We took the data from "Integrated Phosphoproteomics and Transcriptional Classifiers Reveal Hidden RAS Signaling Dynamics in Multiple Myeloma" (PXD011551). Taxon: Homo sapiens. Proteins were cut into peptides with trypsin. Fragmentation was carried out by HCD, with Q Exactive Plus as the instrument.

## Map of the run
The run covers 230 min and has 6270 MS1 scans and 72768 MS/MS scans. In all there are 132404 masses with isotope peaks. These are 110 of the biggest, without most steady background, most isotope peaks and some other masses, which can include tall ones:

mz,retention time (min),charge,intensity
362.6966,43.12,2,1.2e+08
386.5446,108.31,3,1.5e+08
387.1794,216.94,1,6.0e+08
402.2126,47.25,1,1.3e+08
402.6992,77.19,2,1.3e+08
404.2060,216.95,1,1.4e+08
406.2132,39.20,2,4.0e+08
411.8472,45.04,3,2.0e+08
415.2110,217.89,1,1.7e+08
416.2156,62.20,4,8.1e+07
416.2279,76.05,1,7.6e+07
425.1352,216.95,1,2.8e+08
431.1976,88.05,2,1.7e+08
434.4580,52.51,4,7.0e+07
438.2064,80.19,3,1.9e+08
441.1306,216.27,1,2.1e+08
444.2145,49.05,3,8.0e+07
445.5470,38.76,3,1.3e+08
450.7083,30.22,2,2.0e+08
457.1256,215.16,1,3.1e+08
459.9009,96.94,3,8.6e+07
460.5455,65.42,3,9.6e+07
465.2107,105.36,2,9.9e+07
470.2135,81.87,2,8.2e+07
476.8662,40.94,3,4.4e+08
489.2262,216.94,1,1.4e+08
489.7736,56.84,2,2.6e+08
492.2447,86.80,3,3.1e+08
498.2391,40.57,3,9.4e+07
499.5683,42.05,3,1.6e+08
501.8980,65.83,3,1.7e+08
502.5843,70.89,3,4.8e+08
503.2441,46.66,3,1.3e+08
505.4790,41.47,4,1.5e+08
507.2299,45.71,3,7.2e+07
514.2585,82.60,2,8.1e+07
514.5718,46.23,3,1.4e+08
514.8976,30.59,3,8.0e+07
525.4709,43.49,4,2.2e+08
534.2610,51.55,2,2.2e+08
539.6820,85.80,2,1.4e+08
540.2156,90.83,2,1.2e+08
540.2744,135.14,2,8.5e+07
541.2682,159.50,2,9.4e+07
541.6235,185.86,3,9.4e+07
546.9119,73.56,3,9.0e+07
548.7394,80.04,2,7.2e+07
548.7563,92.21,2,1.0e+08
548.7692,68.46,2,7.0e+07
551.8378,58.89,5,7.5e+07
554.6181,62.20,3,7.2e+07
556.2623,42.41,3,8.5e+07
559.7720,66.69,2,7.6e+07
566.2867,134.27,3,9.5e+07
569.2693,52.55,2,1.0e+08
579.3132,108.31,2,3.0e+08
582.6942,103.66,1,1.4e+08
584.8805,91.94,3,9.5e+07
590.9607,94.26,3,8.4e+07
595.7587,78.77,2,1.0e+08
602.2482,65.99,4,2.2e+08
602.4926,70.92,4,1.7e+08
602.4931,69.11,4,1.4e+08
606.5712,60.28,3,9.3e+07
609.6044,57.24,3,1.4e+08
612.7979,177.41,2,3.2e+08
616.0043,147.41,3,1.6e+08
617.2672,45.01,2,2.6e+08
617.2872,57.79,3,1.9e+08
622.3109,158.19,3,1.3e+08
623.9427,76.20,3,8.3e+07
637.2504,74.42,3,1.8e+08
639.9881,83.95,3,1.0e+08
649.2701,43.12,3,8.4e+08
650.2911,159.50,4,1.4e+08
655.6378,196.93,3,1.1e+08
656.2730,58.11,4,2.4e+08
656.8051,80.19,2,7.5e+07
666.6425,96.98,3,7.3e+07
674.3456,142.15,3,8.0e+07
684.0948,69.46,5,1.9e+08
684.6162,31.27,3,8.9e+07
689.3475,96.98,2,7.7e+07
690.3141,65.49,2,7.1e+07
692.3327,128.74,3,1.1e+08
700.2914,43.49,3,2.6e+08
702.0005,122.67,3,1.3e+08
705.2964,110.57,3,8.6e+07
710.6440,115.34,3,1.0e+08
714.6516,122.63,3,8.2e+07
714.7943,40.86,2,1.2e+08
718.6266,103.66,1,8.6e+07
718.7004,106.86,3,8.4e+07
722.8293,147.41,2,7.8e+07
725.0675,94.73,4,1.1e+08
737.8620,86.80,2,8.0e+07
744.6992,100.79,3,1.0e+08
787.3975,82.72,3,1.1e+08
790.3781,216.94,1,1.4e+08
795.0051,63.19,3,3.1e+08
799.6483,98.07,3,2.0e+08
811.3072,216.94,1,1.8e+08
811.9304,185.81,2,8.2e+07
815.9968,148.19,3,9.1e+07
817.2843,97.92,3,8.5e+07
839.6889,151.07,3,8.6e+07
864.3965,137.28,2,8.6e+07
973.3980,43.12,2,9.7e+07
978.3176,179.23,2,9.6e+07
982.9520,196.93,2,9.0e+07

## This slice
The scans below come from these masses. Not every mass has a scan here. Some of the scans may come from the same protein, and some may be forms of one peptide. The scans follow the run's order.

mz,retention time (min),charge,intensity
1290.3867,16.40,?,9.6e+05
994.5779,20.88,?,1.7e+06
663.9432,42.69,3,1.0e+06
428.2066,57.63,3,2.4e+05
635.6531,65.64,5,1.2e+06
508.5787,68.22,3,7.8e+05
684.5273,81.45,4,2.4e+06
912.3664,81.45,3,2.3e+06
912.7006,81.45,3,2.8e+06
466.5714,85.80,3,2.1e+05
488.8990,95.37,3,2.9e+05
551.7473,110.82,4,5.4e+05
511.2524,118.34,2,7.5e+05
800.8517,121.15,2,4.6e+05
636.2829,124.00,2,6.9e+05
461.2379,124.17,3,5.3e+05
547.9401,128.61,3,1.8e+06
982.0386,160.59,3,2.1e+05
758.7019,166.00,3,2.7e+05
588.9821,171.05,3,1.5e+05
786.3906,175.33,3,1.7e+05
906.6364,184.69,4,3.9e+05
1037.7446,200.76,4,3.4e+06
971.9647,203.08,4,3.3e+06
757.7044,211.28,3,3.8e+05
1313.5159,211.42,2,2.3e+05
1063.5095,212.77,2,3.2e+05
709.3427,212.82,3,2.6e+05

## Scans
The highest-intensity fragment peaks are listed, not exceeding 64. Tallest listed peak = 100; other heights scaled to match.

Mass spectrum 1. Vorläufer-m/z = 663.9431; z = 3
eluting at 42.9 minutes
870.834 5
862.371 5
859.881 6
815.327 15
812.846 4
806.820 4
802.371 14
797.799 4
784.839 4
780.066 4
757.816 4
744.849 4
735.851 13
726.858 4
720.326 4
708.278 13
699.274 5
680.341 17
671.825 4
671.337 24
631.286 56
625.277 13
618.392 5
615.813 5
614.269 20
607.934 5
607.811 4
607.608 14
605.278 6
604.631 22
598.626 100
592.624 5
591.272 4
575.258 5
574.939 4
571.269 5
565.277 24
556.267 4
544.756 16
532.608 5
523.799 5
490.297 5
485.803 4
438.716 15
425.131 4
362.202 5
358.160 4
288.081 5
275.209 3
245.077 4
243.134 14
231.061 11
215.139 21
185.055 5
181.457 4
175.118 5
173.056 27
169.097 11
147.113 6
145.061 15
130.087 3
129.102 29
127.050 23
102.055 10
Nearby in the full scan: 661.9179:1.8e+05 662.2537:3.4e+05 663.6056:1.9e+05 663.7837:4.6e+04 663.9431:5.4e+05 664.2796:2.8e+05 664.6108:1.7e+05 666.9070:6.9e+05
Plausible peptides:
1. GDDDEES(ph)DEEAVKKTNK via the M+1 peak [near certain]
Matched peaks: 102.055 -> imm E; 129.102 -> y1-H2O; 130.087 -> y1-NH3; 145.061 -> a2; 147.113 -> y1; 173.056 -> b2; 288.081 -> b3; 362.202 -> y3; 490.297 -> y4; 523.799 -> y9(2+); 615.813 -> y11-H3PO4(2+); 618.392 -> y5; 680.341 -> y12-H3PO4(2+); 720.326 -> y12-H2O(2+); 744.849 -> y13-H3PO4(2+); 784.839 -> y13-H2O(2+); 802.371 -> y14-H3PO4(2+); 859.881 -> y15-H3PO4(2+)

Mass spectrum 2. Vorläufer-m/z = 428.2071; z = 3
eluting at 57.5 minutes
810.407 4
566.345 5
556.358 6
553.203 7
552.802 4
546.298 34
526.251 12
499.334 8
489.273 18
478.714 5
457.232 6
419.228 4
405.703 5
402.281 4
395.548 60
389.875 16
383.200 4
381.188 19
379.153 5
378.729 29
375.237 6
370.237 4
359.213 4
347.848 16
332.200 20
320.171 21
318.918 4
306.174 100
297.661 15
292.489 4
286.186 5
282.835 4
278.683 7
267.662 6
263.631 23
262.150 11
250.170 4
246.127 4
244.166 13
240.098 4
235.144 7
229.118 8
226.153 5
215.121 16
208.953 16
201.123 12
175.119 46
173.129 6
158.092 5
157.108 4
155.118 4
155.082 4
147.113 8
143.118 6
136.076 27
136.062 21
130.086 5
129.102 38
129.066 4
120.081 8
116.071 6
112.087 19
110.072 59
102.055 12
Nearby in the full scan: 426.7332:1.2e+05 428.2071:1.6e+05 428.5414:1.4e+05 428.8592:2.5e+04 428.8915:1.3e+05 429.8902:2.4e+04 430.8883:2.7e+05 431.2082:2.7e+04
Plausible peptides:
1. RYHS(ph)LGNISR [near certain]
Matched peaks: 110.072 -> imm H; 112.087 -> imm R-NH3; 136.076 -> imm Y; 157.108 -> y1-H2O; 158.092 -> y1-NH3; 175.119 -> y1; 229.118 -> b3(2+); 262.150 -> y2; 263.631 -> b4-H3PO4(2+); 320.171 -> b2; 375.237 -> y3; 395.548 -> precursor-H3PO4(3+); 405.703 -> b7-H3PO4(2+); 457.232 -> b3; 489.273 -> y4; 526.251 -> b4-H3PO4; 546.298 -> y5; 810.407 -> b7-H3PO4

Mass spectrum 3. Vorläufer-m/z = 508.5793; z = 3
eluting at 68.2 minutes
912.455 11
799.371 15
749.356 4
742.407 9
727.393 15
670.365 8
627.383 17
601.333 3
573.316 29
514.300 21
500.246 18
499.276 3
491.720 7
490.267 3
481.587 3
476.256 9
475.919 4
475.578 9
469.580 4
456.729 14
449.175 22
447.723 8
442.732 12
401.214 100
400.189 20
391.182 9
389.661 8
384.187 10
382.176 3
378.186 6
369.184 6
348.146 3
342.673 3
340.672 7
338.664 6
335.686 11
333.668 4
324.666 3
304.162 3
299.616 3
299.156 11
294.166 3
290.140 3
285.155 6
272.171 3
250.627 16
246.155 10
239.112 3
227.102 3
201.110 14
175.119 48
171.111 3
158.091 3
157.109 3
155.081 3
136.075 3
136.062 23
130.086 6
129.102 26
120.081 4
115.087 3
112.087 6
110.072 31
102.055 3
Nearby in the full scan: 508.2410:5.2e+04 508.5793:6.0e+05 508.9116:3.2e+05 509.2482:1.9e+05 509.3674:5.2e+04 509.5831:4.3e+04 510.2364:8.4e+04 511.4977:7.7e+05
Plausible peptides:
1. RKQS(ph)DSDLIPER [very likely]
2. RKQSDS(ph)DLIPER [long shot]
The site of the modification is ambiguous.
Matched peaks for the leading candidate: 102.055 -> imm E; 112.087 -> imm R-NH3; 157.109 -> y1-H2O; 158.091 -> y1-NH3; 175.119 -> y1; 201.110 -> y3(2+); 227.102 -> int PE; 299.156 -> b5-H3PO4(2+); 304.162 -> y2; 342.673 -> b6-H3PO4(2+); 348.146 -> b5(2+); 384.187 -> y3-NH3; 400.189 -> b7-H3PO4(2+); 401.214 -> y3; 449.175 -> b7(2+); 456.729 -> b8-H3PO4(2+); 475.919 -> precursor-H3PO4(3+); 514.300 -> y4; 627.383 -> y5; 742.407 -> y6; 799.371 -> b7-H3PO4; 912.455 -> b8-H3PO4

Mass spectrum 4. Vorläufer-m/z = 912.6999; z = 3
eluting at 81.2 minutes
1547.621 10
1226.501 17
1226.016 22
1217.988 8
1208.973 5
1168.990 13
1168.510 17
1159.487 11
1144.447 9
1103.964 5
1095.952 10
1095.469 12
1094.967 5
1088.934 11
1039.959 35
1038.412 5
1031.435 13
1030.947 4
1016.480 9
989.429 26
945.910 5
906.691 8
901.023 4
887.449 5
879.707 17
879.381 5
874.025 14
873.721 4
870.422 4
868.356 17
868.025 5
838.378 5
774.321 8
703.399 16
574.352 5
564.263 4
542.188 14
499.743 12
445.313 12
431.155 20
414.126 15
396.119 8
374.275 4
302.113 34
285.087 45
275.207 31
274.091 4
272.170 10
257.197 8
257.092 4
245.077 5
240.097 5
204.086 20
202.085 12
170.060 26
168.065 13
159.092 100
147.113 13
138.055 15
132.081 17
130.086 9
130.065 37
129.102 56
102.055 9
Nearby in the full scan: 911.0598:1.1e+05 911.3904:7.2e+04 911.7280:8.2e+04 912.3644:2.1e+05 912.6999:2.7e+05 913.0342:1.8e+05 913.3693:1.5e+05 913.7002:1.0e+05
Plausible peptides:
1. WDEQTSNTKGDDDEES(ph)DEEAVKK via the M+1 peak [near certain]
Matched peaks: 102.055 -> imm E; 129.102 -> y1-H2O; 130.086 -> y1-NH3; 147.113 -> y1; 159.092 -> imm W; 245.077 -> int DE; 257.197 -> y2-H2O; 275.207 -> y2; 302.113 -> b2; 374.275 -> y3; 431.155 -> b3; 445.313 -> y4; 542.188 -> b4-NH3; 574.352 -> y5; 703.399 -> y6; 774.321 -> y14-H3PO4(2+); 879.707 -> precursor-H3PO4(3+); 887.449 -> y8-H3PO4; 906.691 -> precursor-NH3(3+); 945.910 -> y17-H3PO4(2+); 989.429 -> y18-H3PO4(2+); 1016.480 -> y9-H3PO4; 1038.412 -> y18(2+); 1039.959 -> y19-H3PO4(2+); 1088.934 -> y19(2+); 1144.447 -> y20-NH3(2+); 1168.510 -> y21-H3PO4(2+); 1208.973 -> y21-NH3(2+); 1226.016 -> y22-H3PO4(2+); 1547.621 -> y14-H3PO4

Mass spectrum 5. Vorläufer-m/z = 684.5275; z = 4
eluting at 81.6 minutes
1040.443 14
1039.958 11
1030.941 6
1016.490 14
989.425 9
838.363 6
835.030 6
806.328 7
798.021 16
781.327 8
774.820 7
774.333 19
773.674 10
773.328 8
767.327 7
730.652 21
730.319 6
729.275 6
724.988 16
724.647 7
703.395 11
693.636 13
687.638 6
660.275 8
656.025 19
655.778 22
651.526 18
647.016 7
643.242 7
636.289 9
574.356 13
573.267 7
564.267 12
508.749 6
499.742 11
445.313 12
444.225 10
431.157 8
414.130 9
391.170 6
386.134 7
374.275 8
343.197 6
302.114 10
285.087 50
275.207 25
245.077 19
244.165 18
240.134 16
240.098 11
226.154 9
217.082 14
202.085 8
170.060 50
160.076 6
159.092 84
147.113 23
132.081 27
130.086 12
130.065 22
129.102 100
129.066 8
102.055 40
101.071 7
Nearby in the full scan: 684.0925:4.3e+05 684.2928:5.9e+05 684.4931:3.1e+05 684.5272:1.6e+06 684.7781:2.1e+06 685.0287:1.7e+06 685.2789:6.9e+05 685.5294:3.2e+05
Plausible peptides:
1. WDEQTSNTKGDDDEES(ph)DEEAVKK [near certain]
Matched peaks: 101.071 -> imm Q; 102.055 -> imm E; 129.102 -> y1-H2O; 130.086 -> y1-NH3; 147.113 -> y1; 159.092 -> imm W; 275.207 -> y2; 302.114 -> b2; 343.197 -> y6-H2O(2+); 374.275 -> y3; 431.157 -> b3; 444.225 -> y8-H3PO4(2+); 445.313 -> y4; 508.749 -> y9-H3PO4(2+); 573.267 -> y10-H3PO4(2+); 574.356 -> y5; 643.242 -> b5-NH3; 703.395 -> y6; 729.275 -> b6-H2O; 838.363 -> y15-H3PO4(2+); 989.425 -> y18-H3PO4(2+); 1016.490 -> y9-H3PO4; 1039.958 -> y19-H3PO4(2+)

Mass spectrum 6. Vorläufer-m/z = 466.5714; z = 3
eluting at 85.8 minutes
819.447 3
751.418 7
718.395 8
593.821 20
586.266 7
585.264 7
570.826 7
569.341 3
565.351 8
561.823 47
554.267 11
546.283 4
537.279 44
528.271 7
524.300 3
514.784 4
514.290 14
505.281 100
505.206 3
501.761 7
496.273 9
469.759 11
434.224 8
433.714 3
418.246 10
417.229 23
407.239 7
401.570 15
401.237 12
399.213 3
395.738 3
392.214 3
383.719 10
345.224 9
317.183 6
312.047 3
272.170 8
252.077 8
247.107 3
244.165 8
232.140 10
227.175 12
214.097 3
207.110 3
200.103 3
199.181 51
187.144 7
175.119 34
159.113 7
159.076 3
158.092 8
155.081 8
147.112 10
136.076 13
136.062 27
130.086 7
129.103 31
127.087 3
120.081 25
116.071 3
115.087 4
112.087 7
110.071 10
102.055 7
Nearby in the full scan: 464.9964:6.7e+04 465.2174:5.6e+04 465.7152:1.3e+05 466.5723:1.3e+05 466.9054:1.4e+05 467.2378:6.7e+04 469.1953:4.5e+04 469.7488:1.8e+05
Plausible peptides:
1. ILASM(ox)PS(ph)RTIGR [toss-up]
2. ILASM(ox)PSRT(ph)IGR [long shot]
3. ILAS(ph)M(ox)PSRTIGR [long shot]
The site of the modification is ambiguous.
Matched peaks for the leading candidate: 112.087 -> imm R-NH3; 158.092 -> y1-NH3; 175.119 -> y1; 199.181 -> a2; 227.175 -> b2; 232.140 -> y2; 345.224 -> y3; 433.714 -> y7(2+); 501.761 -> y9-H3PO4(2+); 537.279 -> y10-H3PO4(2+); 554.267 -> y10-CH4SO(2+); 586.266 -> y10(2+); 593.821 -> y11-H3PO4(2+)

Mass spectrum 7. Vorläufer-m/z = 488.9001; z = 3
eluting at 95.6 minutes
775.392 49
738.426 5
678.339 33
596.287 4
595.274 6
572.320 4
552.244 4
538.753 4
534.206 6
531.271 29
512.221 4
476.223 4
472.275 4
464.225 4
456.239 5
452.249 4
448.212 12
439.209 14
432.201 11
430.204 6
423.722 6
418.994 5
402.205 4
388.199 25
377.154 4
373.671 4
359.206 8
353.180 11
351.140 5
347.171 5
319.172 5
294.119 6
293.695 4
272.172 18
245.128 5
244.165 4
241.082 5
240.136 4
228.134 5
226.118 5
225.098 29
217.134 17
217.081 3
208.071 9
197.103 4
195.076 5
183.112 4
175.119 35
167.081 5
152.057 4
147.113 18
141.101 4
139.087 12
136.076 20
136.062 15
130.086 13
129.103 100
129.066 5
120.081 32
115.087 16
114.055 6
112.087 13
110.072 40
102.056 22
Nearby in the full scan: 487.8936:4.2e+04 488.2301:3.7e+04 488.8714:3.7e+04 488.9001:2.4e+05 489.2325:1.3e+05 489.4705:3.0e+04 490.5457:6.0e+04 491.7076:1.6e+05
Plausible peptides:
1. SHS(ph)GLKPFVC(cam)PR [near certain]
Matched peaks: 110.072 -> imm H; 112.087 -> imm R-NH3; 120.081 -> imm F; 175.119 -> y1; 197.103 -> a2; 217.134 -> int PF-CO; 225.098 -> b2; 245.128 -> int PF; 272.172 -> y2; 294.119 -> b3-H3PO4; 351.140 -> b4-H3PO4; 388.199 -> y6(2+); 432.201 -> y3; 452.249 -> y7(2+); 456.239 -> precursor-H3PO4(3+); 464.225 -> b5-H3PO4; 531.271 -> y4; 678.339 -> y5; 775.392 -> y6

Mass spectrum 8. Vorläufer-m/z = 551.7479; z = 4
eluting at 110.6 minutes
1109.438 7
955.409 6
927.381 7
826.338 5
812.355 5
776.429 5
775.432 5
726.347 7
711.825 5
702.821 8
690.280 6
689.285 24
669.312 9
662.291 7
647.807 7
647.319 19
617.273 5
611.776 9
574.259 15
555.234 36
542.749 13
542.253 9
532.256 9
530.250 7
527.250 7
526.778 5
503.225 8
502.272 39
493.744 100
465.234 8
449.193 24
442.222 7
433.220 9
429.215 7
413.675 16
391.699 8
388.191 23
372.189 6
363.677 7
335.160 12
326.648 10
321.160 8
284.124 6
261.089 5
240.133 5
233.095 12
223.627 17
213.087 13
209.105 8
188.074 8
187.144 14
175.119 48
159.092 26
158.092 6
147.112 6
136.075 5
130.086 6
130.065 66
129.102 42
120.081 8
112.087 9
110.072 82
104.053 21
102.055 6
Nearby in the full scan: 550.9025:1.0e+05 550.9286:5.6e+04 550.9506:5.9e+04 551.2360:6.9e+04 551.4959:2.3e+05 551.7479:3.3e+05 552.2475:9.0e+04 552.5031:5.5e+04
Plausible peptides:
1. KQSGMHLTLPDAHDADS(ph)GSR via the M+1 peak [toss-up]
2. KQSGMHLTLPDAHDADSGS(ph)R via the M+1 peak [long shot]
The site of the modification is ambiguous.
Matched peaks for the leading candidate: 104.053 -> imm M; 110.072 -> imm H; 112.087 -> imm R-NH3; 120.081 -> b2-H2O(2+); 158.092 -> y1-NH3; 175.119 -> y1; 209.105 -> int AH; 213.087 -> int PD; 240.133 -> b2-NH3; 284.124 -> int PDA; 326.648 -> b6-NH3(2+); 335.160 -> b6(2+); 388.191 -> y4-H3PO4; 391.699 -> b7(2+); 413.675 -> y8-H3PO4(2+); 433.220 -> b8-H2O(2+); 442.222 -> b8(2+); 449.193 -> y9-H3PO4(2+); 503.225 -> y5-H3PO4; 532.256 -> b5; 555.234 -> y11-H3PO4(2+); 574.259 -> y6-H3PO4; 611.776 -> y12-H3PO4(2+); 662.291 -> y13-H3PO4(2+); 669.312 -> b6; 689.285 -> y7-H3PO4; 826.338 -> y8-H3PO4

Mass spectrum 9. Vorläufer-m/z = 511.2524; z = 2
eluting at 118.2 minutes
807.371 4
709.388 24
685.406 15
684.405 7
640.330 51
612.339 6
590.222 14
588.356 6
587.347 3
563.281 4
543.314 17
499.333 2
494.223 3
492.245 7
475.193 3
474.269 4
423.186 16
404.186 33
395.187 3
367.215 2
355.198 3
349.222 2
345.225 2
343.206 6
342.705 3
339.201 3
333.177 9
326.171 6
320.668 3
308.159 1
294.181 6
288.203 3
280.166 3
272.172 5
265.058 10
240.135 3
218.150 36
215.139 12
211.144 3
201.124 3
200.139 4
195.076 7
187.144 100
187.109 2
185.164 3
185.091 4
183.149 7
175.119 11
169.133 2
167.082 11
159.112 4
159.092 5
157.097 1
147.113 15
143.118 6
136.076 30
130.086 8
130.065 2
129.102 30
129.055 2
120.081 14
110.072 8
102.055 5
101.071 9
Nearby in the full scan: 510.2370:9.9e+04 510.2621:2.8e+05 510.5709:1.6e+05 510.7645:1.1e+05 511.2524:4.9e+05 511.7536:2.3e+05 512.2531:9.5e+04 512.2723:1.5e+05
Plausible peptides:
1. TLPS(ph)PIDAK [near certain]
Matched peaks: 129.102 -> y1-H2O; 130.086 -> y1-NH3; 147.113 -> y1; 183.149 -> int LP-CO; 187.144 -> a2; 200.139 -> y2-H2O; 201.124 -> y2-NH3; 211.144 -> int LP; 215.139 -> b2; 218.150 -> y2; 265.058 -> int PS(ph); 294.181 -> b3-H2O; 326.171 -> int PID; 333.177 -> y3; 355.198 -> y7-H3PO4(2+); 404.186 -> y7(2+); 475.193 -> int LPS(ph)P; 543.314 -> y5; 590.222 -> int PS(ph)PID; 612.339 -> y6-H3PO4; 709.388 -> y7-H3PO4; 807.371 -> y7

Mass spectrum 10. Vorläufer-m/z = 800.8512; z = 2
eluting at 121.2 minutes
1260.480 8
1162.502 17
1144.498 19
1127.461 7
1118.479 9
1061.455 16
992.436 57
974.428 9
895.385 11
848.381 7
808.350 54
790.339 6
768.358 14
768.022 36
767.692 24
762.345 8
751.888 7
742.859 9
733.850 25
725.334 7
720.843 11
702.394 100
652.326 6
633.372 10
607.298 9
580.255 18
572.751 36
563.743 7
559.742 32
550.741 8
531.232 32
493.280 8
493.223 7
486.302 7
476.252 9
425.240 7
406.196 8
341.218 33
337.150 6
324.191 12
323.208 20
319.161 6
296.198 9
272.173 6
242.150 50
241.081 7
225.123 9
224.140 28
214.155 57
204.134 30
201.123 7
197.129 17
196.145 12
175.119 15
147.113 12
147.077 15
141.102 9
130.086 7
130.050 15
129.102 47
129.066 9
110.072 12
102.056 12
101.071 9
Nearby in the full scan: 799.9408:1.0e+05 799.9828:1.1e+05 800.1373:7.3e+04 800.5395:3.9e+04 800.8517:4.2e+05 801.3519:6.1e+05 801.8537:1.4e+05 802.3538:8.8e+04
Plausible peptides:
1. QLVTS(ph)PSPMSSSDGK [near certain]
Matched peaks: 101.071 -> a1; 129.102 -> y1-H2O; 130.086 -> y1-NH3; 147.113 -> y1; 201.123 -> int VT; 204.134 -> y2; 214.155 -> a2; 224.140 -> b2-H2O; 225.123 -> b2-NH3; 242.150 -> b2; 319.161 -> y3; 323.208 -> b3-H2O; 324.191 -> b3-NH3; 341.218 -> b3; 406.196 -> y4; 425.240 -> b4-NH3; 493.223 -> y5; 531.232 -> y11-H3PO4(2+); 580.255 -> y6; 790.339 -> y8-H2O; 808.350 -> y8; 895.385 -> y9; 974.428 -> y10-H2O; 992.436 -> y10; 1061.455 -> y11-H3PO4; 1162.502 -> y12-H3PO4; 1260.480 -> y12

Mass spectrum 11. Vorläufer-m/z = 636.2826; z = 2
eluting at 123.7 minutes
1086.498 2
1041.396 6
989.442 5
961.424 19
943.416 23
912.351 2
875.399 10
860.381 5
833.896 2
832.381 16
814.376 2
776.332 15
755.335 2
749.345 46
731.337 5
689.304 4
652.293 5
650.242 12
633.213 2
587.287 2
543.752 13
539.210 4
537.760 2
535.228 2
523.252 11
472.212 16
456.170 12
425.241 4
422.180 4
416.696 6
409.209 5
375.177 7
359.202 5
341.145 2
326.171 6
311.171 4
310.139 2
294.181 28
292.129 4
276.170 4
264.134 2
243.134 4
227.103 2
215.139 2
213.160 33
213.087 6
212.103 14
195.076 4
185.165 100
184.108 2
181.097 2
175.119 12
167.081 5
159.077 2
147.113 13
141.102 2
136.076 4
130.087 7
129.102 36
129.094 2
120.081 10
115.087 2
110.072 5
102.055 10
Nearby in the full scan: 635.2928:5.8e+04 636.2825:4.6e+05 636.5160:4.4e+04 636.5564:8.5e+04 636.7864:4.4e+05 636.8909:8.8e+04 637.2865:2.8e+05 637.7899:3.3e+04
Plausible peptides:
1. VIET(ph)PENDFK [near certain]
Matched peaks: 102.055 -> imm E; 120.081 -> imm F; 129.102 -> y1-H2O; 130.087 -> y1-NH3; 147.113 -> y1; 185.165 -> a2; 213.160 -> b2; 215.139 -> int IE-CO; 227.103 -> int PE; 243.134 -> int IE; 276.170 -> y2-H2O; 294.181 -> y2; 341.145 -> int PEN; 375.177 -> y6(2+); 409.209 -> y3; 416.696 -> y7-H3PO4(2+); 425.241 -> b4-H3PO4; 456.170 -> int PEND; 523.252 -> y4; 537.760 -> y9-H3PO4(2+); 587.287 -> precursor-H3PO4(2+); 652.293 -> y5; 731.337 -> y6-H2O; 749.345 -> y6; 832.381 -> y7-H3PO4; 912.351 -> y7-H2O; 961.424 -> y8-H3PO4; 1041.396 -> y8-H2O

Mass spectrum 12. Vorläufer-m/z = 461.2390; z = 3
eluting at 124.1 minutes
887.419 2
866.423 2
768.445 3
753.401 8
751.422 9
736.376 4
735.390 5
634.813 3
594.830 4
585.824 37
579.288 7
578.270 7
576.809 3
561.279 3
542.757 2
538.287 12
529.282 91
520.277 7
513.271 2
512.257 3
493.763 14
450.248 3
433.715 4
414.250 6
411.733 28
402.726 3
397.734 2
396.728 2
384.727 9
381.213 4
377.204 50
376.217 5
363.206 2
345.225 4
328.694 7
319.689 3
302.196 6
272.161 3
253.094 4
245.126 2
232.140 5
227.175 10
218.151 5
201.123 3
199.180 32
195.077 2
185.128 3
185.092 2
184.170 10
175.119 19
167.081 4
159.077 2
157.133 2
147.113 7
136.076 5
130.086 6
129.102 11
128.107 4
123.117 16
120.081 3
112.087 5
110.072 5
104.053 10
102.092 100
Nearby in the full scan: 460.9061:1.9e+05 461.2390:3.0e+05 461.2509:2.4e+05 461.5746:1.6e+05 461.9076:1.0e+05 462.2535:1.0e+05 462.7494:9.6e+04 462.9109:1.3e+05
Plausible peptides:
1. ILASMPS(ph)RTIGR [likely]
2. ILASMPSRT(ph)IGR [long shot]
The site of the modification is ambiguous.
Matched peaks for the leading candidate: 104.053 -> imm M; 112.087 -> imm R-NH3; 175.119 -> y1; 199.180 -> a2; 227.175 -> b2; 232.140 -> y2; 272.161 -> int LAS; 345.225 -> y3; 384.727 -> y7-H3PO4(2+); 433.715 -> y7(2+); 450.248 -> y8-H3PO4(2+); 493.763 -> y9-H3PO4(2+); 529.282 -> y10-H3PO4(2+); 542.757 -> y9(2+); 578.270 -> y10(2+); 585.824 -> y11-H3PO4(2+); 634.813 -> y11(2+); 768.445 -> y7-H3PO4; 866.423 -> y7

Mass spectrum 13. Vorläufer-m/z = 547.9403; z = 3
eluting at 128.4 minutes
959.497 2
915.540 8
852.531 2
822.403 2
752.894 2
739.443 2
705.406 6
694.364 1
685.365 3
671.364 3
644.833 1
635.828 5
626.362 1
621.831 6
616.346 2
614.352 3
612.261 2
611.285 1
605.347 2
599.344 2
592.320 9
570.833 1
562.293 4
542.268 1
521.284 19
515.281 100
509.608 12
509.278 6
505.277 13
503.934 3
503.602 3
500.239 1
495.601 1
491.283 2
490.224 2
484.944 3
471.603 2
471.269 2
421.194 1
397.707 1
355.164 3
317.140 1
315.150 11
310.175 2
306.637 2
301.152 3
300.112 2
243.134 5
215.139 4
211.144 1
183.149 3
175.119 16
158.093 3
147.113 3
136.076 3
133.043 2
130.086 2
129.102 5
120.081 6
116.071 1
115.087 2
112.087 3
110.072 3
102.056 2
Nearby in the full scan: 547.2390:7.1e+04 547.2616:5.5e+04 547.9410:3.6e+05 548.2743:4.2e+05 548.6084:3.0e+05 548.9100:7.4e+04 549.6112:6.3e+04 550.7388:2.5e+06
Plausible peptides:
1. C(cam)RSS(ph)RPLLGNFVR [likely]
2. C(cam)RS(ph)SRPLLGNFVR [long shot]
The site of the modification is ambiguous.
Matched peaks for the leading candidate: 112.087 -> imm R-NH3; 120.081 -> imm F; 133.043 -> a1; 158.093 -> y1-NH3; 175.119 -> y1; 183.149 -> int PL-CO; 211.144 -> int PL; 300.112 -> b2-NH3; 315.150 -> b5-H3PO4(2+); 317.140 -> b2; 505.277 -> b9-H3PO4(2+); 515.281 -> precursor-H3PO4(3+); 542.268 -> precursor-NH3(3+); 562.293 -> b10-H3PO4(2+); 570.833 -> y10-H3PO4(2+); 592.320 -> y5; 611.285 -> b10(2+); 614.352 -> y11-H3PO4(2+); 635.828 -> b11-H3PO4(2+); 685.365 -> b12-H3PO4(2+); 705.406 -> y6; 915.540 -> y8

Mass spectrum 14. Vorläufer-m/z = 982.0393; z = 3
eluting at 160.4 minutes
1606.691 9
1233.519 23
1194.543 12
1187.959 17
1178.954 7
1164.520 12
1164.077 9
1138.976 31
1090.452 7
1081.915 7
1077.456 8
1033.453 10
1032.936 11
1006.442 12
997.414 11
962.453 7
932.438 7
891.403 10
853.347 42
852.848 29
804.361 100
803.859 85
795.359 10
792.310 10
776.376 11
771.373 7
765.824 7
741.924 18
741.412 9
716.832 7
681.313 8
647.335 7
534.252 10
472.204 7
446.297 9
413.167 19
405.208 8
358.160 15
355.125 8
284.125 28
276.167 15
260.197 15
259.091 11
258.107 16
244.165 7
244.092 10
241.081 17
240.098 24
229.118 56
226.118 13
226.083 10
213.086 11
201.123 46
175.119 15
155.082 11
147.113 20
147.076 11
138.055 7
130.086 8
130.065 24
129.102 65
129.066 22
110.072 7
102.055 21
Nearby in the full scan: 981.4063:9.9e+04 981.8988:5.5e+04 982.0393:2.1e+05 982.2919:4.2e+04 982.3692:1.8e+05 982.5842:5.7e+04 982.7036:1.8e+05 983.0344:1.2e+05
Plausible peptides:
1. VEENPDADS(ph)DFDAKS(ph)SADDEIEETR [very likely]
2. VEENPDADS(ph)DFDAKSS(ph)ADDEIEETR [long shot]
The site of the modification is ambiguous.
Matched peaks for the leading candidate: 102.055 -> imm E; 175.119 -> y1; 201.123 -> a2; 229.118 -> b2; 276.167 -> y2; 284.125 -> int PDA; 358.160 -> b3; 405.208 -> y3; 472.204 -> b4; 534.252 -> y4; 647.335 -> y5; 681.313 -> y12-H3PO4(2+); 716.832 -> y13-H3PO4(2+); 765.824 -> y13(2+); 776.376 -> y6; 891.403 -> y7; 1006.442 -> y8; 1077.456 -> y9; 1081.915 -> y19-H3PO4(2+); 1187.959 -> y21-H3PO4(2+); 1233.519 -> y11-H3PO4

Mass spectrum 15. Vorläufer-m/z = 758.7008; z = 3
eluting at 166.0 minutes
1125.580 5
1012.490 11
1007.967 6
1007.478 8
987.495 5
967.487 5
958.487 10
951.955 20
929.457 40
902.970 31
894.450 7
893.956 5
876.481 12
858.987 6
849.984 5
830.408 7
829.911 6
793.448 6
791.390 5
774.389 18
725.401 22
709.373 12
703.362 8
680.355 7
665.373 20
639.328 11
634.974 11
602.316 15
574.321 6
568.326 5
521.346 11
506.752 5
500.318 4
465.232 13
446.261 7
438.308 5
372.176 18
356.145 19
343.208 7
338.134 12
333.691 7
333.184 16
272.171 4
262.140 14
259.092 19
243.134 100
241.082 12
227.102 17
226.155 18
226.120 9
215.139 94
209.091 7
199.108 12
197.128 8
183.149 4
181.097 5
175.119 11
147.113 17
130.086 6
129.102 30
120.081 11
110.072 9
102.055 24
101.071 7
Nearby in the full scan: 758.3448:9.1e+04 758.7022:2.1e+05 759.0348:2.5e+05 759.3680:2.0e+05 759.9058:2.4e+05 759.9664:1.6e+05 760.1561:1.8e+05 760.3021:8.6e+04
Plausible peptides:
1. LEEPEEPKVLT(ph)PEEQLADK [near certain]
Matched peaks: 101.071 -> imm Q; 102.055 -> imm E; 129.102 -> y1-H2O; 130.086 -> y1-NH3; 147.113 -> y1; 199.108 -> int EP-CO; 209.091 -> int EP-H2O; 215.139 -> a2; 226.155 -> int PK; 227.102 -> int EP; 241.082 -> int EE-H2O; 243.134 -> b2; 259.092 -> int EE; 262.140 -> y2; 338.134 -> int EEP-H2O; 356.145 -> int EEP; 372.176 -> b3; 438.308 -> int PKVL; 446.261 -> y4; 465.232 -> y8(2+); 506.752 -> y9-H3PO4(2+); 574.321 -> y5; 634.974 -> y16(3+); 703.362 -> y6; 725.401 -> y13-H3PO4(2+); 774.389 -> y13(2+); 829.911 -> y14-H2O(2+); 830.408 -> y14-H2O(2+)+i; 902.970 -> y16-H3PO4(2+); 929.457 -> y8; 951.955 -> y16(2+); 967.487 -> y17-H3PO4(2+); 1007.478 -> y17-H2O(2+); 1007.967 -> y17-NH3(2+); 1012.490 -> y9-H3PO4; 1125.580 -> y10-H3PO4

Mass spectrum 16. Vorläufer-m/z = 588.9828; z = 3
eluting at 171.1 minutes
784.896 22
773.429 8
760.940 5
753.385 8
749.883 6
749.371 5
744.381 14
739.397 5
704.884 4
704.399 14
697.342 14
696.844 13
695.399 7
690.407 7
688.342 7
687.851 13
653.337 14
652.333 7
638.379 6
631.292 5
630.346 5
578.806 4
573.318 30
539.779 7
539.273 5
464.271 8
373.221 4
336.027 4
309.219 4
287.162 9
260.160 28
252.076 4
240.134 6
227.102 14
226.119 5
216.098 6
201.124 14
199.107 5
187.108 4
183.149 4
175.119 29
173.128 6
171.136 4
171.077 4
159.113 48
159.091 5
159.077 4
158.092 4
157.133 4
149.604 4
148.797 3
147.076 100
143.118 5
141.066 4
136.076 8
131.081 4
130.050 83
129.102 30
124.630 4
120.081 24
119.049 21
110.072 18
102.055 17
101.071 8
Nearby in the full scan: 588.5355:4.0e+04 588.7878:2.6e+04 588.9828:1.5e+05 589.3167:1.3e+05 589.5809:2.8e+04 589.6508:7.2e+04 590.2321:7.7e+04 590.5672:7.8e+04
Plausible peptides:
1. KRSAKPET(ph)VIDSLLQ [likely]
2. KRS(ph)AKPETVIDSLLQ [long shot]
3. KRSAKPETVIDS(ph)LLQ [long shot]
The site of the modification is ambiguous.
Matched peaks for the leading candidate: 101.071 -> imm Q; 102.055 -> imm E; 130.050 -> y1-NH3; 131.081 -> int SA-CO; 141.066 -> int SA-H2O; 147.076 -> y1; 159.077 -> int SA; 173.128 -> int SL-CO; 199.107 -> int PE-CO; 201.124 -> int SL; 227.102 -> int PE; 260.160 -> y2; 539.273 -> b9(2+); 539.779 -> b9(2+)+i; 653.337 -> b11(2+); 687.851 -> b12-H2O(2+); 688.342 -> b12-NH3(2+); 696.844 -> b12(2+); 697.342 -> y12(2+); 704.399 -> b13-H3PO4(2+); 744.381 -> b13-H2O(2+); 753.385 -> b13(2+); 760.940 -> b14-H3PO4(2+)

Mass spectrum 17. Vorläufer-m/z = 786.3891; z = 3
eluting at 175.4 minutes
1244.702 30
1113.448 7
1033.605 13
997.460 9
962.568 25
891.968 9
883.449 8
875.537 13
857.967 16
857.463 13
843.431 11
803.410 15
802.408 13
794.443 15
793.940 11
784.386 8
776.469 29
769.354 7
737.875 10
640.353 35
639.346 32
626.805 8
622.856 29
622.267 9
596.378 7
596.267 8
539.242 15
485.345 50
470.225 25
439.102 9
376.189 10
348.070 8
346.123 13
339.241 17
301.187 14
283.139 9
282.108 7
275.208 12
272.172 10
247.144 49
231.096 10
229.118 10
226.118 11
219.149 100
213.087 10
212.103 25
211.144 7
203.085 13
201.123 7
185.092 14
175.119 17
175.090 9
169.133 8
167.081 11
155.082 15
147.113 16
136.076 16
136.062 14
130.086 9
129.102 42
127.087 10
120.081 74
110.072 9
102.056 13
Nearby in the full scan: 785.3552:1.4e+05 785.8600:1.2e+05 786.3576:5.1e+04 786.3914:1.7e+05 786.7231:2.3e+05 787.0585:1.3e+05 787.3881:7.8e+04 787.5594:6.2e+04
Plausible peptides:
1. FVETS(ph)PSGLDPNASVYQPLKK [very likely]
Matched peaks: 102.056 -> imm E; 120.081 -> imm F; 129.102 -> y1-H2O; 130.086 -> y1-NH3; 136.076 -> imm Y; 147.113 -> y1; 167.081 -> int PS-H2O; 185.092 -> int PS; 201.123 -> int VE-CO; 211.144 -> int PL; 212.103 -> int PN; 213.087 -> int DP; 219.149 -> a2; 226.118 -> int QP; 229.118 -> int VE; 231.096 -> int ET; 247.144 -> b2; 275.208 -> y2; 283.139 -> int PNA; 339.241 -> int PLK; 376.189 -> b3; 470.225 -> int PSGLD; 485.345 -> y4; 596.378 -> y5-NH3; 622.856 -> y11(2+); 776.469 -> y6; 857.463 -> y16(2+); 857.967 -> y16(2+)+i; 875.537 -> y7; 891.968 -> y17-H3PO4(2+); 962.568 -> y8; 1033.605 -> y9; 1113.448 -> b10; 1244.702 -> y11

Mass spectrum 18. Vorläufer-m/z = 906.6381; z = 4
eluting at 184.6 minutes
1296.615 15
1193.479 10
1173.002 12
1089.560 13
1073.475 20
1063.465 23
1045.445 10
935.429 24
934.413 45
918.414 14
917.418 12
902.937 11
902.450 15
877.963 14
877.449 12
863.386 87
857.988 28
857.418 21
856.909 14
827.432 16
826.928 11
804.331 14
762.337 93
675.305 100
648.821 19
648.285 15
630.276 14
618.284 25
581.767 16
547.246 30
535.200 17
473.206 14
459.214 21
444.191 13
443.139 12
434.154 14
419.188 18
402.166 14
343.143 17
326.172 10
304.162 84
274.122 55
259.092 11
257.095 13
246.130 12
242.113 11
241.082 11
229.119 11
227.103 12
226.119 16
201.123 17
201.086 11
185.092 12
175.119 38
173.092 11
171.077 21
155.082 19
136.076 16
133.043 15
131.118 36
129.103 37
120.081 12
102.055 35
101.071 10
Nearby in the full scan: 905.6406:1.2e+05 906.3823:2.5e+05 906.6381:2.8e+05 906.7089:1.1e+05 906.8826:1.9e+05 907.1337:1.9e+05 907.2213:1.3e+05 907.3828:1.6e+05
Plausible peptides:
1. LC(cam)C(cam)TLSSLSSAAETGRDPLDS(ph)EEEATSGAQDER via the M+1 peak [toss-up]
2. LC(cam)C(cam)TLSSLSSAAET(ph)GRDPLDSEEEATSGAQDER via the M+1 peak [long shot]
3. LC(cam)C(cam)TLSSLSS(ph)AAETGRDPLDSEEEATSGAQDER via the M+1 peak [long shot]
4. LC(cam)C(cam)TLSSLS(ph)SAAETGRDPLDSEEEATSGAQDER via the M+1 peak [long shot]
The site of the modification is ambiguous.
Matched peaks for the leading candidate: 101.071 -> imm Q; 102.055 -> imm E; 133.043 -> imm C(cam); 155.082 -> int AT-H2O; 173.092 -> int AT; 175.119 -> y1; 201.086 -> int AE; 201.123 -> int LS; 229.119 -> int LD; 241.082 -> int EE-H2O; 246.130 -> a2; 259.092 -> int EE; 274.122 -> b2; 304.162 -> y2; 326.172 -> int DPL; 402.166 -> y3-NH3; 419.188 -> y3; 434.154 -> b3; 535.200 -> b4; 547.246 -> y4; 618.284 -> y5; 630.276 -> b5-H2O; 648.285 -> b5; 675.305 -> y6; 762.337 -> y7; 804.331 -> b7-H2O; 863.386 -> y8; 917.418 -> b8-H2O; 918.414 -> b8-H2O+i; 935.429 -> b8; 1045.445 -> y10-H2O; 1063.465 -> y10; 1173.002 -> y22-H3PO4(2+)

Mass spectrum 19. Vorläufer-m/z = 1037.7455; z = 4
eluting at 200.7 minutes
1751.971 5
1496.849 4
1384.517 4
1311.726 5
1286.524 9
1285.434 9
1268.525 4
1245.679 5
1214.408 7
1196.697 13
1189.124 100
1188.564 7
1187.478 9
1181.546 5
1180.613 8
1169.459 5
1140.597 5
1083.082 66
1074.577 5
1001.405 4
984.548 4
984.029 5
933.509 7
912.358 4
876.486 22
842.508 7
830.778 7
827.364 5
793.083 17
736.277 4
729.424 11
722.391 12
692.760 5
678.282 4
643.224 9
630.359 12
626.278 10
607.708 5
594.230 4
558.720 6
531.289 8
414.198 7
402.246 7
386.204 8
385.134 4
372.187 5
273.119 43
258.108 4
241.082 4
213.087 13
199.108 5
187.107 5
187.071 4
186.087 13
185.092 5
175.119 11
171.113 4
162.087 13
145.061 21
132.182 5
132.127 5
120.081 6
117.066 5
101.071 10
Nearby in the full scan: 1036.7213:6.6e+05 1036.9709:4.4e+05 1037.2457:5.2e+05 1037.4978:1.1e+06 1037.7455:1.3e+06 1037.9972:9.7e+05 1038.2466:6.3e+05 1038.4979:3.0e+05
Plausible peptides:
1. EEGS(ph)LSDTEADAVSGQLPDPTTNPSAGKDGPSLLVVEQVR via the M+2 peak [toss-up]
2. EEGSLS(ph)DTEADAVSGQLPDPTTNPSAGKDGPSLLVVEQVR via the M+2 peak [long shot]
3. EEGSLSDT(ph)EADAVSGQLPDPTTNPSAGKDGPSLLVVEQVR via the M+2 peak [long shot]
The site of the modification is ambiguous.
Matched peaks for the leading candidate: 101.071 -> imm Q; 117.066 -> int SG-CO; 145.061 -> int SG; 171.113 -> int AV; 175.119 -> y1; 185.092 -> int PS; 186.087 -> int GQ; 187.071 -> int EG; 187.107 -> int VS; 199.108 -> int PT; 213.087 -> int PD; 241.082 -> b2-H2O; 258.108 -> int EQ; 273.119 -> int SGQ; 372.187 -> int VSGQ; 385.134 -> b4-H3PO4; 386.204 -> int SGQL; 402.246 -> y3; 414.198 -> int PTTN; 531.289 -> y4; 626.278 -> int PDPTTN; 630.359 -> y5; 722.391 -> y21(3+); 729.424 -> y6; 793.083 -> y23(3+); 830.778 -> y24(3+); 842.508 -> y7; 876.486 -> y17(2+); 933.509 -> y18(2+); 984.029 -> y19(2+); 1001.405 -> b10-H3PO4; 1074.577 -> y21-NH3(2+); 1083.082 -> y21(2+); 1140.597 -> y22(2+); 1180.613 -> y23-NH3(2+); 1187.478 -> b12-H3PO4; 1189.124 -> y23(2+); 1196.697 -> y11; 1214.408 -> b11; 1311.726 -> y12; 1384.517 -> b13; 1496.849 -> y14; 1751.971 -> y17

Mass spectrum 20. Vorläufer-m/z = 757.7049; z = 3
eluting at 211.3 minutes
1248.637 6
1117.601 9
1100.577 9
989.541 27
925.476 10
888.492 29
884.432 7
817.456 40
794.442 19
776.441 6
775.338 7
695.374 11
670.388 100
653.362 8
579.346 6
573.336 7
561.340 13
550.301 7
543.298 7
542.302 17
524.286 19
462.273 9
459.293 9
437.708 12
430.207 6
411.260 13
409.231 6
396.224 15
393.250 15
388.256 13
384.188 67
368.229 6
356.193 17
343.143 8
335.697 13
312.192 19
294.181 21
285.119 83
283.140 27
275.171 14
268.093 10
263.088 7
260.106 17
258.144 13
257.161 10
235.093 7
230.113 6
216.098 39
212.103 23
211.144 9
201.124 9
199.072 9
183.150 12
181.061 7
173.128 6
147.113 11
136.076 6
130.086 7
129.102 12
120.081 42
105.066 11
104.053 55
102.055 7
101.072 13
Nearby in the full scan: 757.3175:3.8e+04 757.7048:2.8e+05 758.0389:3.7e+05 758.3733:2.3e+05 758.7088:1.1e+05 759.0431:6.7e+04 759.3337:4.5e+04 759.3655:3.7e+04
Plausible peptides:
1. SQS(ph)VPLTVMMQTAFPNALQK [very likely]
2. SQSVPLT(ph)VMMQTAFPNALQK [long shot]
The site of the modification is ambiguous.
Matched peaks for the leading candidate: 101.072 -> imm Q; 104.053 -> imm M; 120.081 -> imm F; 129.102 -> y1-H2O; 130.086 -> y1-NH3; 147.113 -> y1; 173.128 -> int TV-CO; 183.150 -> int PL-CO; 199.072 -> b2-NH3; 201.124 -> int TV; 211.144 -> int PL; 212.103 -> int PN; 216.098 -> b2; 230.113 -> int QT; 235.093 -> int MM-CO; 257.161 -> y2-H2O; 258.144 -> y2-NH3; 260.106 -> int MQ; 263.088 -> int MM; 275.171 -> y2; 283.140 -> int PNA; 285.119 -> b3-H3PO4; 294.181 -> int PLT-H2O; 312.192 -> int PLT; 335.697 -> y6(2+); 384.188 -> b4-H3PO4; 388.256 -> y3; 396.224 -> int PNAL; 409.231 -> y7(2+); 411.260 -> int VPLT; 430.207 -> int AFPN; 459.293 -> y4; 524.286 -> int PNALQ; 542.302 -> int PLTVM; 550.301 -> y10-H2O(2+); 573.336 -> y5; 653.362 -> y6-NH3; 670.388 -> y6; 695.374 -> b7-H3PO4; 775.338 -> b7-H2O; 794.442 -> b8-H3PO4; 817.456 -> y7; 888.492 -> y8; 925.476 -> b9-H3PO4; 989.541 -> y9; 1100.577 -> y10-NH3; 1117.601 -> y10; 1248.637 -> y11

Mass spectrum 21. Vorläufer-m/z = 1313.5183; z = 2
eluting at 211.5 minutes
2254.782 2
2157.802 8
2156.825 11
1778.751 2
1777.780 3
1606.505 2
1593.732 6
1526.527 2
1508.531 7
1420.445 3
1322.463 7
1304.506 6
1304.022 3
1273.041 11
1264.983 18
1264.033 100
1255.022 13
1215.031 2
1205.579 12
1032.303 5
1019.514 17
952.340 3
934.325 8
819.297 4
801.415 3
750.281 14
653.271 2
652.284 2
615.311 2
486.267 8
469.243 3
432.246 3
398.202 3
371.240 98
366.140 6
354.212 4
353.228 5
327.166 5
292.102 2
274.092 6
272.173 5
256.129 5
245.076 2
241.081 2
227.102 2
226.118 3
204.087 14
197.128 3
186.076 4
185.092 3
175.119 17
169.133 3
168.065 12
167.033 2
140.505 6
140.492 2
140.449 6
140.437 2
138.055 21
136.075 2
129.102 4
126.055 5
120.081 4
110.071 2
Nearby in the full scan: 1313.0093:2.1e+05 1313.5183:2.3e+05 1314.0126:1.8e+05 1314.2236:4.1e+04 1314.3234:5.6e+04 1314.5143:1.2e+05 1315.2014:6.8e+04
Plausible peptides:
1. AAAAAAAGDS(ph)DS(ph)WDADAFSVEDPVR via the M+1 peak [very likely]
Matched peaks: 120.081 -> imm F; 169.133 -> int PV-CO; 175.119 -> y1; 197.128 -> int PV; 245.076 -> int ED; 353.228 -> y3-H2O; 354.212 -> y3-NH3; 371.240 -> y3; 469.243 -> y4-NH3; 486.267 -> y4; 615.311 -> y5; 801.415 -> y7; 819.297 -> b10-H2O; 934.325 -> b11-H2O; 952.340 -> b11; 1019.514 -> y9; 1205.579 -> y11; 1264.033 -> precursor-H3PO4(2+); 1304.506 -> precursor-NH3(2+); 1322.463 -> b14-H3PO4; 1420.445 -> b14; 1508.531 -> b16-H3PO4; 1606.505 -> b16; 2156.825 -> b22-H3PO4; 2254.782 -> b22

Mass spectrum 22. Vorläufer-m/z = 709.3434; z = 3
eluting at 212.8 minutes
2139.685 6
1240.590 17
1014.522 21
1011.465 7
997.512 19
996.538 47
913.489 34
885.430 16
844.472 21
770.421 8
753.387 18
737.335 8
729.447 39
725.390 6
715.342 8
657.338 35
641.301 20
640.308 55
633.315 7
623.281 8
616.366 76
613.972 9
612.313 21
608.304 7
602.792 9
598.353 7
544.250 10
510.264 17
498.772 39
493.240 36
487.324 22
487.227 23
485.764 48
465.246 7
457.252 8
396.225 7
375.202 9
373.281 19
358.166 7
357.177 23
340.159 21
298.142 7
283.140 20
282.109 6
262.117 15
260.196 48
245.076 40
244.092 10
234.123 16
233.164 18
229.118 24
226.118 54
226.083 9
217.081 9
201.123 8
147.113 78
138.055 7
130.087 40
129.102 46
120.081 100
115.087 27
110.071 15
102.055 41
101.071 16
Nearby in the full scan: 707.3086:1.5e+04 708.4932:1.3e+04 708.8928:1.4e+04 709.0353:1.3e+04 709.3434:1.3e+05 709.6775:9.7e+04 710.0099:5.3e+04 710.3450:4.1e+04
Plausible peptides:
1. LGPQNFIDETS(ph)DIENLLK [very likely]
Matched peaks: 101.071 -> imm Q; 102.055 -> imm E; 120.081 -> imm F; 129.102 -> y1-H2O; 130.087 -> y1-NH3; 147.113 -> y1; 201.123 -> int ID-CO; 217.081 -> int DE-CO; 226.083 -> int EN-H2O; 226.118 -> int PQ; 229.118 -> int ID; 234.123 -> int NF-CO; 244.092 -> int EN; 245.076 -> int DE; 260.196 -> y2; 262.117 -> int NF; 283.140 -> int GPQ; 340.159 -> int PQN; 357.177 -> int IEN; 373.281 -> y3; 375.202 -> int NFI; 396.225 -> b4; 457.252 -> y8-H3PO4(2+); 487.227 -> int PQNF; 487.324 -> y4; 493.240 -> b5-NH3; 510.264 -> b5; 598.353 -> y5-H2O; 616.366 -> y5; 640.308 -> b6-NH3; 657.338 -> b6; 715.342 -> int PQNFID; 729.447 -> y6; 753.387 -> b7-NH3; 770.421 -> b7; 844.472 -> y7; 913.489 -> y8-H3PO4; 1011.465 -> y8

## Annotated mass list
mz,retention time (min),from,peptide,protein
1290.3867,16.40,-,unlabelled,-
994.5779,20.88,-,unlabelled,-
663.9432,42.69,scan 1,GDDDEES(ph)DEEAVKKTNK via the M+1 peak,PRPF3
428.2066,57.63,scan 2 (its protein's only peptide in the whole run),RYHS(ph)LGNISR,DMWD (rests on one peptide)
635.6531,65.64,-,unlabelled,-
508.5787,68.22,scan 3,RKQS(ph)DSDLIPER (site uncertain),TBC1D14
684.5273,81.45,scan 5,WDEQTSNTKGDDDEES(ph)DEEAVKK,PRPF3
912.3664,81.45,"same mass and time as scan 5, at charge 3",WDEQTSNTKGDDDEES(ph)DEEAVKK,PRPF3
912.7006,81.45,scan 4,WDEQTSNTKGDDDEES(ph)DEEAVKK via the M+1 peak,PRPF3
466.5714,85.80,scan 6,ILASM(ox)PS(ph)RTIGR (site uncertain),TMC6
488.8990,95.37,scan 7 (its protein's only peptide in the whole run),SHS(ph)GLKPFVC(cam)PR,ZNF787 (rests on one peptide)
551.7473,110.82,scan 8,KQSGMHLTLPDAHDADS(ph)GSR via the M+1 peak (site uncertain),TTC7A
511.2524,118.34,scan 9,TLPS(ph)PIDAK,RFX7
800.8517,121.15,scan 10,QLVTS(ph)PSPMSSSDGK,RFX7
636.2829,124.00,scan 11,VIET(ph)PENDFK,NSRP1
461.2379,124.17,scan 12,ILASMPS(ph)RTIGR (site uncertain),TMC6
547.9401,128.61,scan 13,C(cam)RSS(ph)RPLLGNFVR (site uncertain),TMC6
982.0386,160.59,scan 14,VEENPDADS(ph)DFDAKS(ph)SADDEIEETR (site uncertain),NSRP1
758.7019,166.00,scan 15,LEEPEEPKVLT(ph)PEEQLADK,EIF3J
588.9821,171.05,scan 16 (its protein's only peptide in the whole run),KRSAKPET(ph)VIDSLLQ (site uncertain),KIF3A (rests on one peptide)
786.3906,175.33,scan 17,FVETS(ph)PSGLDPNASVYQPLKK,MACO1
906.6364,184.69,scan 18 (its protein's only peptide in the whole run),LC(cam)C(cam)TLSSLSSAAETGRDPLDS(ph)EEEATSGAQDER via the M+1 peak (site uncertain),CFAP410 (rests on one peptide)
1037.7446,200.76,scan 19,EEGS(ph)LSDTEADAVSGQLPDPTTNPSAGKDGPSLLVVEQVR via the M+2 peak (site uncertain),LRRC47
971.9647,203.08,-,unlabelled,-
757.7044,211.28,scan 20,SQS(ph)VPLTVMMQTAFPNALQK (site uncertain),RFX7
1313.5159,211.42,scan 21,AAAAAAAGDS(ph)DS(ph)WDADAFSVEDPVR via the M+1 peak,EIF3J
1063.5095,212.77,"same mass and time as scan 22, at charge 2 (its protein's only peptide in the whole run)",LGPQNFIDETS(ph)DIENLLK,BMS1 (rests on one peptide)
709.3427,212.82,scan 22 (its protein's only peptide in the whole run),LGPQNFIDETS(ph)DIENLLK,BMS1 (rests on one peptide)

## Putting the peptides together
- Scans 1, 4 and 5: 2 peptides of U4/U6 small nuclear ribonucleoprotein Prp3 (PRPF3, O43395). These scans cover residues 604-629 of its 683 residues.
- Scans 6, 12 and 13: 2 peptides of Transmembrane channel-like protein 6 (TMC6, Q7Z403). These scans cover residues 81-92 and 110-122 of its 805 residues.
- Scans 9, 10 and 20: 3 peptides of DNA-binding protein RFX7 (RFX7, Q2KHR2). These scans cover residues 296-304, 375-389 and 1223-1242 of its 1460 residues.
- Scans 11 and 14: 2 peptides of Nuclear speckle splicing regulatory protein 1 (NSRP1, Q9H0G5). These scans cover residues 240-264 and 272-281 of its 558 residues.
- Scans 15 and 21: 2 peptides of Eukaryotic translation initiation factor 3 subunit J (EIF3J, O75822). These scans cover residues 2-26 and 99-117 of its 258 residues.